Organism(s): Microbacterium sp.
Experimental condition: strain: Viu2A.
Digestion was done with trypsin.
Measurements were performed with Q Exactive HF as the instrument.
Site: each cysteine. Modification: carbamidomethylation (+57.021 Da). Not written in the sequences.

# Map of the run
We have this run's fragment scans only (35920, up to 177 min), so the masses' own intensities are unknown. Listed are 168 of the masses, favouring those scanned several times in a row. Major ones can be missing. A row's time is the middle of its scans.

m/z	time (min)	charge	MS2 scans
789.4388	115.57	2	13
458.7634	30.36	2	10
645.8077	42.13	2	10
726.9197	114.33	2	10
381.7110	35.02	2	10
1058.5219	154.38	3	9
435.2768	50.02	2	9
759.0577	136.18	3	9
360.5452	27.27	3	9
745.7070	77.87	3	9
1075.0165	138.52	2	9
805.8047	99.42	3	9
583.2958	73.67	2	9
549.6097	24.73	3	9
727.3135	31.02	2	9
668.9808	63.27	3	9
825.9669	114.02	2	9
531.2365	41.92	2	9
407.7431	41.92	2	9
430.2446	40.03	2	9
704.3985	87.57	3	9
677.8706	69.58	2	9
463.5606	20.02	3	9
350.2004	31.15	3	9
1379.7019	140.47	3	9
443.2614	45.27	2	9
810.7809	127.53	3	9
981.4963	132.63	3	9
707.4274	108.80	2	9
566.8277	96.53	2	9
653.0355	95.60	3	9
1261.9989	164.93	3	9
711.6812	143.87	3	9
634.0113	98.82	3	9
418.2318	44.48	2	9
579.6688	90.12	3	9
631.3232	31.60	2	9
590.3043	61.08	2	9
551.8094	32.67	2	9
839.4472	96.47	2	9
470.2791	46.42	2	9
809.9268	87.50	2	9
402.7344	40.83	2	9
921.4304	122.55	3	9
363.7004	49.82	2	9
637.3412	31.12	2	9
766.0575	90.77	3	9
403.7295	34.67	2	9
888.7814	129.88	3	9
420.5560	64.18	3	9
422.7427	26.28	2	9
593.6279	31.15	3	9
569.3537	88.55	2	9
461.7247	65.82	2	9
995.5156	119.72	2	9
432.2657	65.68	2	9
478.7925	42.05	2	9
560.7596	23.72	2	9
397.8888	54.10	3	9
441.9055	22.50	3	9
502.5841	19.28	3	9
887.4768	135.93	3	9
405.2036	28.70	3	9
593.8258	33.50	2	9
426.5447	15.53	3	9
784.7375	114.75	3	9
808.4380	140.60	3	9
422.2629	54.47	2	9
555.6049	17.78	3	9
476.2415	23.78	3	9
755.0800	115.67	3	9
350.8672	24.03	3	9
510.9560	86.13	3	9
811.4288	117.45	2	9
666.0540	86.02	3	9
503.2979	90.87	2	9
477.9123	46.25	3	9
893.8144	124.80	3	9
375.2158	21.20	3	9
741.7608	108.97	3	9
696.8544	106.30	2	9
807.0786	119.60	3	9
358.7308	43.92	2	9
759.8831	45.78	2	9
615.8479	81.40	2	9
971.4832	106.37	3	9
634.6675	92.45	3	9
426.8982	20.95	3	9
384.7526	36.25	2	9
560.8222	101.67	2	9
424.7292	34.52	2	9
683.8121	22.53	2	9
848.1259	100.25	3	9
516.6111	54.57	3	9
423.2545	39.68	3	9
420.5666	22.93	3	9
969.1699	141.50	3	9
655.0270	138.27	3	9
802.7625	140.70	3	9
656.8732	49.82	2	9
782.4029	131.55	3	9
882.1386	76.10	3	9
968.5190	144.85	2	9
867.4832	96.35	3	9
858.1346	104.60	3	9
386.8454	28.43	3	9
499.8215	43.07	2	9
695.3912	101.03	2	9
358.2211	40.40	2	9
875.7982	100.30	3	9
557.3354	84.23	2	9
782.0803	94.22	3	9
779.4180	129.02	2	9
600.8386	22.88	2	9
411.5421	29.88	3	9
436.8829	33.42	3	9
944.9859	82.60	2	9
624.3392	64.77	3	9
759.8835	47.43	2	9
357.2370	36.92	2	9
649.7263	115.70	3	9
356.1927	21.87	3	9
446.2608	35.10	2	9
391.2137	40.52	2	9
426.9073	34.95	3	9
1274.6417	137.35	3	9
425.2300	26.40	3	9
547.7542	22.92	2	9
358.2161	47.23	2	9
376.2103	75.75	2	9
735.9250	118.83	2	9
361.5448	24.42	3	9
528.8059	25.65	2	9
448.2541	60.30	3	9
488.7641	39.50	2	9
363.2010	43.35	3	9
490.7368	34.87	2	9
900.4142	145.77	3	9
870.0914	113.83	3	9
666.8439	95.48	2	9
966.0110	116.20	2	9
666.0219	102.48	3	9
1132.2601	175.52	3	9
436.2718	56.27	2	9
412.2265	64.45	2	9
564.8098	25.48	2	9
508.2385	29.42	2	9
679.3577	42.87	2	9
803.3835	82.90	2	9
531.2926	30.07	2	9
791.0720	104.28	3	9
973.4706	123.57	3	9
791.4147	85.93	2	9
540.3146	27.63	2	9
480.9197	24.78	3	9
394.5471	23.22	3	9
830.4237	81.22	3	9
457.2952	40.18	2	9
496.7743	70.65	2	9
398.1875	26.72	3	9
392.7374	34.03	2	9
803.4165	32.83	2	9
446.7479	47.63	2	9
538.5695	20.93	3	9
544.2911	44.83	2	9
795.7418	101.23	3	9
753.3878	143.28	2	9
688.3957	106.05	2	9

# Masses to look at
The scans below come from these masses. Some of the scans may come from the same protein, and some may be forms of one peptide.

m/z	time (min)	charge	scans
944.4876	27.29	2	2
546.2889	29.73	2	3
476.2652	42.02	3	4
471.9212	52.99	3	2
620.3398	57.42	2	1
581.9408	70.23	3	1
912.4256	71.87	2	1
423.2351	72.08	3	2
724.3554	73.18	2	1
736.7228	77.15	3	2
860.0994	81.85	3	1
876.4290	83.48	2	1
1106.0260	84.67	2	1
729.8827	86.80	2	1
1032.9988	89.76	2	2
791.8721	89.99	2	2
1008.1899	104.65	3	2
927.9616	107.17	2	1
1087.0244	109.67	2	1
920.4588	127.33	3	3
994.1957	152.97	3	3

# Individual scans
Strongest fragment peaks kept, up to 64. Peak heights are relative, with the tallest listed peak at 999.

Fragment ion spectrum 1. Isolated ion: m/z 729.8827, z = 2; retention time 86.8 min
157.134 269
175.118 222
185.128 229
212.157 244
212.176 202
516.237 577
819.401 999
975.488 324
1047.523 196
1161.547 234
Putative peptide: AILDAGVGFVPEDR
How sure: 90%
Not ruled out: -
Protein: ABC transporter ATP-binding protein (NMQ05_06235, A0ACD4B9D9, Microbacterium maritypicum)
Labelled peaks: 157.13 a2, 175.12 y1, 185.13 b2, 516.24 y4, 819.40 y7, 975.49 y9, 1161.55 y11

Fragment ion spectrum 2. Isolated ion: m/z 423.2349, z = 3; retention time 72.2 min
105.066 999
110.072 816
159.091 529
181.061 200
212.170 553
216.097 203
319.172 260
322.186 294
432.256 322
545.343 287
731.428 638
Putative peptide: SQALHWLIGSR
How sure: 99%
Not ruled out: -
Protein: UDP-N-acetylmuramate--L-alanine ligase (murC, A0AAD3X627, Microbacterium maritypicum)
Labelled peaks: 110.07 imm(H), 159.09 imm(W), 216.10 b2, 319.17 y3, 322.19 internal ALH, 432.26 y4, 545.34 y5, 731.43 y6

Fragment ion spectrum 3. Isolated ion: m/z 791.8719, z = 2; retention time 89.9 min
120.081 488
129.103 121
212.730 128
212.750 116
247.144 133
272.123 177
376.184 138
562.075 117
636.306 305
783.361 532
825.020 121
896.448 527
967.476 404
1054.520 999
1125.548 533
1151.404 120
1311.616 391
Putative peptide: DGVDAASALFSESTGR
How sure: 90%
Not ruled out: -
Protein: Phosphoribosylformylglycinamidine synthase subunit PurL (purL, A0AAJ5VBL7, Microbacterium maritypicum)
Labelled peaks: 120.08 imm(F), 272.12 b3, 636.31 y6, 783.36 y7, 896.45 y8, 967.48 y9, 1054.52 y10, 1125.55 y11, 1311.62 y13

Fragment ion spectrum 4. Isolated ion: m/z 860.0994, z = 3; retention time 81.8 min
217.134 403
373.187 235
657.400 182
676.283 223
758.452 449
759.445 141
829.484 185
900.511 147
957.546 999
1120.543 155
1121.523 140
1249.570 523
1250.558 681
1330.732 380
Putative peptide: AESHNHPSFIEPFQGAATGVGGIVR
How sure: 90%
Not ruled out: -
Protein: Phosphoribosylformylglycinamidine synthase subunit PurL (purL, A0AAJ5VBL7, Microbacterium maritypicum)
Labelled peaks: 373.19 internal PFQ, 657.40 y7, 676.28 b6, 758.45 y8, 829.48 y9, 900.51 y10, 957.55 y11, 1249.57 b11

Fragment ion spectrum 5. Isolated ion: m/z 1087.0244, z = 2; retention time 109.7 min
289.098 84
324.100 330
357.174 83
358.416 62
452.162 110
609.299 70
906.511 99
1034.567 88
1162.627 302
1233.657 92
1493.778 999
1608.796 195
Putative peptide: YCQLDPYAGAQLALAEAYR
How sure: 99%
Not ruled out: -
Protein: Phosphoribosylformylglycinamidine synthase subunit PurL (purL, A0AAJ5VBL7, Microbacterium maritypicum)
Labelled peaks: 289.10 internal CQ, 324.10 b2, 452.16 b3, 609.30 y5, 906.51 y8, 1034.57 y9, 1162.63 y11, 1233.66 y12, 1493.78 y14, 1608.80 y15

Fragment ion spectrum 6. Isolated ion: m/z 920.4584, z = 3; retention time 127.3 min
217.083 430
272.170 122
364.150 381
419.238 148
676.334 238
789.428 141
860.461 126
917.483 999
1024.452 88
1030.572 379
Putative peptide: SEFAPETLTHESESALLGALQEFPR
How sure: 90%
Not ruled out: -
Protein: Arginine--tRNA ligase (argS, A0AAD3X4N5, Microbacterium maritypicum)
Labelled peaks: 217.08 b2, 272.17 y2, 364.15 b3, 419.24 y3, 676.33 y5, 789.43 y6, 860.46 y7, 917.48 y8, 1030.57 y9

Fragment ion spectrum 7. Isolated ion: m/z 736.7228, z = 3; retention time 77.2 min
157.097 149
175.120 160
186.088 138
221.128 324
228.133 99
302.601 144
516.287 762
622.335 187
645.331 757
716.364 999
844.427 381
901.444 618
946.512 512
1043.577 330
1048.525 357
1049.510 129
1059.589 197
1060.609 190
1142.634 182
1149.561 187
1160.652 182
Putative peptide: VGAGLSHPNILTFGQAEGANVR
How sure: 99%
Not ruled out: -
Protein: UDP-N-acetylmuramate--L-alanine ligase (murC, A0AAD3X627, Microbacterium maritypicum)
Labelled peaks: 157.10 b2, 175.12 y1, 186.09 internal GQ, 228.13 b3, 516.29 y5, 622.34 b7, 645.33 y6, 716.36 y7, 844.43 y8, 901.44 y9, 946.51 b10, 1048.53 y10, 1059.59 b11, 1142.63 b12-H2O, 1149.56 y11, 1160.65 b12

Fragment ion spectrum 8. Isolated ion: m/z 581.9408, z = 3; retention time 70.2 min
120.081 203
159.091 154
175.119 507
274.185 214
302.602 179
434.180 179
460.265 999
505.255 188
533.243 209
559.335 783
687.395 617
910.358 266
Putative peptide: EQGHVFDDEGAVWVR
How sure: 90%
Not ruled out: -
Protein: Arginine--tRNA ligase (argS, A0AAD3X4N5, Microbacterium maritypicum)
Labelled peaks: 120.08 imm(F), 159.09 imm(W), 175.12 y1, 274.19 y2, 434.18 b4-H2O, 460.27 y3, 533.24 b5-H2O, 559.34 y4, 687.40 y6, 910.36 b8-H2O

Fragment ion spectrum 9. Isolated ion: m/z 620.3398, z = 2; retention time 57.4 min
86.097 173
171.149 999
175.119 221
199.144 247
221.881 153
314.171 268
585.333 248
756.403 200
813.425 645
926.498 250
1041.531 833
Putative peptide: VVDLGGNPEALR
How sure: 99%
Not ruled out: -
Protein: Hydrolase (F6W70_02370, A0AAD3ZYS5, Microbacterium maritypicum)
Labelled peaks: 86.10 imm(L/I), 171.15 a2, 175.12 y1, 199.14 b2, 314.17 b3, 585.33 y5, 756.40 y7, 813.43 y8, 926.50 y9, 1041.53 y10

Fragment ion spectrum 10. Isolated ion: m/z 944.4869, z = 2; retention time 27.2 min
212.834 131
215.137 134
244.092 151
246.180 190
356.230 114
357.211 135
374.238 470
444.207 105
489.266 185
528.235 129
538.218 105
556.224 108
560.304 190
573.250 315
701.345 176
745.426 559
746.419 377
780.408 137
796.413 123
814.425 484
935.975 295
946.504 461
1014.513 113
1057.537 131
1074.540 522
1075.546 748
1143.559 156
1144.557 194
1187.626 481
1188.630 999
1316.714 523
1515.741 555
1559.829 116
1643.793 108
Putative peptide: LTDNEKLEAEGKADQVK
How sure: 99%
Not ruled out: -
Protein: CsbD family protein (NMQ05_15320, A0ACD4B4J5, Microbacterium maritypicum)
Labelled peaks: 215.14 b2, 244.09 internal NE, 246.18 y2, 356.23 y3-H2O, 357.21 y3-NH3, 374.24 y3, 444.21 b4, 489.27 y4, 556.22 b5-NH3, 560.30 y5, 573.25 b5, 701.35 b6, 745.43 y7, 796.41 b7-H2O, 814.43 b7, 935.98 prec-NH3(2+), 1014.51 b9, 1074.54 y10, 1143.56 b10, 1144.56 b10 13C, 1187.63 y11

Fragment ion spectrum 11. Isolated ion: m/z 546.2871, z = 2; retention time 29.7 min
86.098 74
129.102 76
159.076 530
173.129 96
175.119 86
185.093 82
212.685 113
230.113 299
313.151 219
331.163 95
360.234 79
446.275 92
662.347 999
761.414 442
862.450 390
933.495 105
Putative peptide: TGATVSEGLTR
How sure: 99%
Not ruled out: -
Protein: Aldehyde dehydrogenase family protein (PWF71_02955, A0AAJ5VCD5, Microbacterium maritypicum)
Labelled peaks: 86.10 imm(L/I), 159.08 b2, 175.12 y1, 230.11 b3, 313.15 b4-H2O, 331.16 b4, 446.28 y4, 662.35 y6, 761.41 y7, 933.50 y9

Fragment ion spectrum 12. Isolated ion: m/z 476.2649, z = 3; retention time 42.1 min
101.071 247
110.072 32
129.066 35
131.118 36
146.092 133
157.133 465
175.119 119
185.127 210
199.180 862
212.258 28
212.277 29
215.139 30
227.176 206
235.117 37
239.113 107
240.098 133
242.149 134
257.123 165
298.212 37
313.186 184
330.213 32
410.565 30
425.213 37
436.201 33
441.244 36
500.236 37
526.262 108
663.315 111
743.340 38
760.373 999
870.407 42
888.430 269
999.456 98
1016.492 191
Putative peptide: IIAIQQPHTYSR
How sure: 99%
Not ruled out: -
Protein: UDP-N-acetylmuramate--L-alanine ligase (murC, A0AAD3X627, Microbacterium maritypicum)
Labelled peaks: 101.07 imm(Q), 110.07 imm(H), 157.13 internal IA-CO, 175.12 y1, 185.13 internal IA, 199.18 a2, 227.18 b2, 235.12 internal PH, 239.11 internal HT, 242.15 internal IQ, 257.12 internal QQ, 298.21 b3, 313.19 internal AIQ, 425.21 y3, 436.20 y7-NH3(2+), 441.24 internal AIQQ, 500.24 y8-NH3(2+), 526.26 y4, 663.32 y5, 743.34 y6-NH3, 760.37 y6, 888.43 y7, 999.46 y8-NH3, 1016.49 y8

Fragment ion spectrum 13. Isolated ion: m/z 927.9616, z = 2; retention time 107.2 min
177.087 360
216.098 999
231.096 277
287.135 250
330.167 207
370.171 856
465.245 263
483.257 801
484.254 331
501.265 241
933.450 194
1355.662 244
Putative peptide: SQATLPSYFGPTVTEVSA
How sure: 60%
Not ruled out: -
Protein: Phosphoribosylformylglycinamidine synthase subunit PurL (purL, A0AAJ5VBL7, Microbacterium maritypicum), if the peptide is right
Labelled peaks: 177.09 y2, 216.10 b2, 231.10 internal TE, 287.14 b3, 330.17 internal VTE, 370.17 b4-H2O, 483.26 b5-H2O, 501.27 b5

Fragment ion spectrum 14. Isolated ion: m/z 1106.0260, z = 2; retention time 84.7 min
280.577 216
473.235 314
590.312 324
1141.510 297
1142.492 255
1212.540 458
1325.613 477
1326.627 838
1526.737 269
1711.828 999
Putative peptide: TGGDGIGGASILASDSFDSTGPTK
How sure: 60%
Not ruled out: -
Protein: Phosphoribosylformylglycinamidine synthase subunit PurL (purL, A0AAJ5VBL7, Microbacterium maritypicum), if the peptide is right
Labelled peaks: 590.31 y6, 1141.51 y11, 1212.54 y12, 1325.61 y13

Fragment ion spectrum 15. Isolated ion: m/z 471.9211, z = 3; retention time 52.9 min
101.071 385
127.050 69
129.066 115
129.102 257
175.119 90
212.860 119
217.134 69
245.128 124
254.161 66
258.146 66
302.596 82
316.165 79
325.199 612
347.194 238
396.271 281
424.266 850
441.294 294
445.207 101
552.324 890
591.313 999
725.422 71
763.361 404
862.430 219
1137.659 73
Putative peptide: RPAVQVGDPFAEK
How sure: 99%
Not ruled out: -
Protein: Phosphoribosylformylglycinamidine synthase subunit PurL (purL, A0AAJ5VBL7, Microbacterium maritypicum)
Labelled peaks: 101.07 imm(Q), 129.10 y1-H2O, 217.13 internal PF-CO, 245.13 internal PF, 254.16 b2, 258.15 y2-H2O, 316.17 internal PFA, 325.20 b3, 347.19 y3, 396.27 a4, 424.27 b4, 445.21 internal PFAE, 552.32 b5, 591.31 y5, 763.36 y7, 862.43 y8

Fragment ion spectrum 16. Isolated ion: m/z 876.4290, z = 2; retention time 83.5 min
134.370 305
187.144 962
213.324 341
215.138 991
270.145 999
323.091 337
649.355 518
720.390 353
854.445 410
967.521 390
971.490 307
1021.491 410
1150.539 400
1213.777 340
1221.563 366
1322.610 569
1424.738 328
Putative peptide: TSVAATAEDWATTAAASK
How sure: 90%
Not ruled out: -
Protein: Aldehyde dehydrogenase family protein (PWF71_02955, A0AAJ5VCD5, Microbacterium maritypicum)
Labelled peaks: 270.15 b3-H2O, 649.36 y7, 720.39 y8, 1021.49 y10, 1150.54 y11, 1221.56 y12, 1322.61 y13

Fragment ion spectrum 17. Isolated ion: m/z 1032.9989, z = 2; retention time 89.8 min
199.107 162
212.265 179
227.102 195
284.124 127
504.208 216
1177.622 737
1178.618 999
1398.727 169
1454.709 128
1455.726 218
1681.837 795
Putative peptide: GEPTPEGGYPGEYITTLAGR
How sure: 60%
Not ruled out: -
Protein: Arginine--tRNA ligase (argS, A0AAD3X4N5, Microbacterium maritypicum), if the peptide is right
Labelled peaks: 284.12 b3, 504.21 internal PEGGY, 1177.62 y11, 1178.62 y11 13C, 1454.71 y14

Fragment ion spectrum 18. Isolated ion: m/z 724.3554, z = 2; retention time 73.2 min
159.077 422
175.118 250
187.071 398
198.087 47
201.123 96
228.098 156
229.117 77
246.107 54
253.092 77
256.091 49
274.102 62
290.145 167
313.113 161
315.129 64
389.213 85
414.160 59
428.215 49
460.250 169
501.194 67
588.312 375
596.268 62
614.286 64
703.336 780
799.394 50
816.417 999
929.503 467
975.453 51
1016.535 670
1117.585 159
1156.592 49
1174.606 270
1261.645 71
Putative peptide: DASGTSLIDQAVDR
How sure: 99%
Not ruled out: -
Protein: Arginine--tRNA ligase (argS, A0AAD3X4N5, Microbacterium maritypicum)
Labelled peaks: 159.08 a2, 175.12 y1, 187.07 b2, 201.12 internal SL, 229.12 internal ID, 246.11 a3, 256.09 b3-H2O, 274.10 b3, 290.15 y2, 313.11 b4-H2O, 315.13 internal DQA, 389.21 y3, 414.16 b5-H2O, 428.22 internal IDQA, 460.25 y4, 501.19 b6-H2O, 588.31 y5, 703.34 y6, 799.39 y7-NH3, 816.42 y7, 929.50 y8, 1016.54 y9, 1117.59 y10, 1156.59 y11-H2O, 1174.61 y11, 1261.65 y12

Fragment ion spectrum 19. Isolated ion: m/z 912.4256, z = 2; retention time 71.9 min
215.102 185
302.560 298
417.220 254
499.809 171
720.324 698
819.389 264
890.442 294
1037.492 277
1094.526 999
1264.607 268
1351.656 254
Putative peptide: VDEESGLGFAVSTDANGR
How sure: 99%
Not ruled out: -
Protein: Phosphoribosylformylglycinamidine synthase subunit PurL (purL, A0AAJ5VBL7, Microbacterium maritypicum)
Labelled peaks: 215.10 b2, 417.22 y4, 720.32 y7, 819.39 y8, 890.44 y9, 1037.49 y10, 1094.53 y11, 1264.61 y13, 1351.66 y14

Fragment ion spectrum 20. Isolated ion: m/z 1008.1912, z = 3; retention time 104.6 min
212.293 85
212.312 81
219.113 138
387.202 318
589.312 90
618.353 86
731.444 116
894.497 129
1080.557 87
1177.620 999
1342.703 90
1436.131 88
Putative peptide: FAVSVLAAAKGEPTPEGGYPGEYITTLAGR
How sure: 60%
Not ruled out: -
Protein: Arginine--tRNA ligase (argS, A0AAD3X4N5, Microbacterium maritypicum), if the peptide is right
Labelled peaks: 219.11 b2, 387.20 b4-H2O, 589.31 y11(2+), 618.35 y6, 731.44 y7, 894.50 y8, 1080.56 y10, 1177.62 y11

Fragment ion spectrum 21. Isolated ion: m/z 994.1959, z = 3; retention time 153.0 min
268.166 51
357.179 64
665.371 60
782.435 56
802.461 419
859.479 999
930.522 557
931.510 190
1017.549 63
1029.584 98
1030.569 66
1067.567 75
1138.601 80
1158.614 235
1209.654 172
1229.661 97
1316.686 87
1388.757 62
Putative peptide: ELAQQIVDGLAAVDGIASAEVAGPGFINVR
How sure: 90%
Not ruled out: -
Protein: Arginine--tRNA ligase (argS, A0AAD3X4N5, Microbacterium maritypicum)
Labelled peaks: 357.18 internal DGLA, 665.37 b6-H2O, 782.44 b7, 802.46 y7, 859.48 y8, 930.52 y9, 1029.58 y10, 1067.57 b10, 1138.60 b11, 1158.61 y11, 1209.65 b12, 1229.66 y12, 1316.69 y13

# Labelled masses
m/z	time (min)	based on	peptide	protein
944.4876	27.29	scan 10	LTDNEKLEAEGKADQVK	CsbD family protein (A0ACD4B4J5)
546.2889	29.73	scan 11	TGATVSEGLTR	Aldehyde dehydrogenase family protein (A0AAJ5VCD5)
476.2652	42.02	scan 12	IIAIQQPHTYSR	murC
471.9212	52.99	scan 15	RPAVQVGDPFAEK	purL
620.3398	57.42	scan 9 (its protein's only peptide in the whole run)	VVDLGGNPEALR	Hydrolase (A0AAD3ZYS5) (rests on one peptide)
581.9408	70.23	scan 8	EQGHVFDDEGAVWVR	argS
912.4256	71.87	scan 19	VDEESGLGFAVSTDANGR	purL
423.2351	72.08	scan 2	SQALHWLIGSR	murC
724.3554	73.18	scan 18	DASGTSLIDQAVDR	argS
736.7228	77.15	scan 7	VGAGLSHPNILTFGQAEGANVR	murC
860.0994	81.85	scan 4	AESHNHPSFIEPFQGAATGVGGIVR	purL
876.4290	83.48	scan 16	TSVAATAEDWATTAAASK	Aldehyde dehydrogenase family protein (A0AAJ5VCD5)
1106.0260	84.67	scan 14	TGGDGIGGASILASDSFDSTGPTK (uncertain)	purL, if the peptide is right
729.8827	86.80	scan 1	AILDAGVGFVPEDR	ABC transporter ATP-binding protein (A0ACD4B9D9)
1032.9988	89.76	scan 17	GEPTPEGGYPGEYITTLAGR (uncertain)	argS, if the peptide is right
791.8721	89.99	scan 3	DGVDAASALFSESTGR	purL
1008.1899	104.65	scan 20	FAVSVLAAAKGEPTPEGGYPGEYITTLAGR (uncertain)	argS, if the peptide is right
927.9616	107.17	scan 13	SQATLPSYFGPTVTEVSA (uncertain)	purL, if the peptide is right
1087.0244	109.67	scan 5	YCQLDPYAGAQLALAEAYR	purL
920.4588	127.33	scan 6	SEFAPETLTHESESALLGALQEFPR	argS
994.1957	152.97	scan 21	ELAQQIVDGLAAVDGIASAEVAGPGFINVR	argS

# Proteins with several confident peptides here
- Scans 2, 7 and 12: 3 peptides of UDP-N-acetylmuramate--L-alanine ligase (murC, A0AAD3X627, Microbacterium maritypicum). These scans cover residues 104-114, 231-252 and 357-368 of its 466 residues.
- Scans 3, 4, 5, 15 and 19: 5 peptides of Phosphoribosylformylglycinamidine synthase subunit PurL (purL, A0AAJ5VBL7, Microbacterium maritypicum). These scans cover residues 113-137, 258-270, 472-508 and 690-705 of its 776 residues. Scans 13 and 14 may belong here too.
- Scans 6, 8, 18 and 21: 4 peptides of Arginine--tRNA ligase (argS, A0AAD3X4N5, Microbacterium maritypicum). These scans cover residues 65-94, 264-277, 280-294 and 455-479 of its 554 residues. Scans 17 and 20 may belong here too.
- Scans 11 and 16: 2 peptides of Aldehyde dehydrogenase family protein (PWF71_02955, A0AAJ5VCD5, Microbacterium maritypicum). These scans cover residues 64-81 and 568-578 of its 598 residues.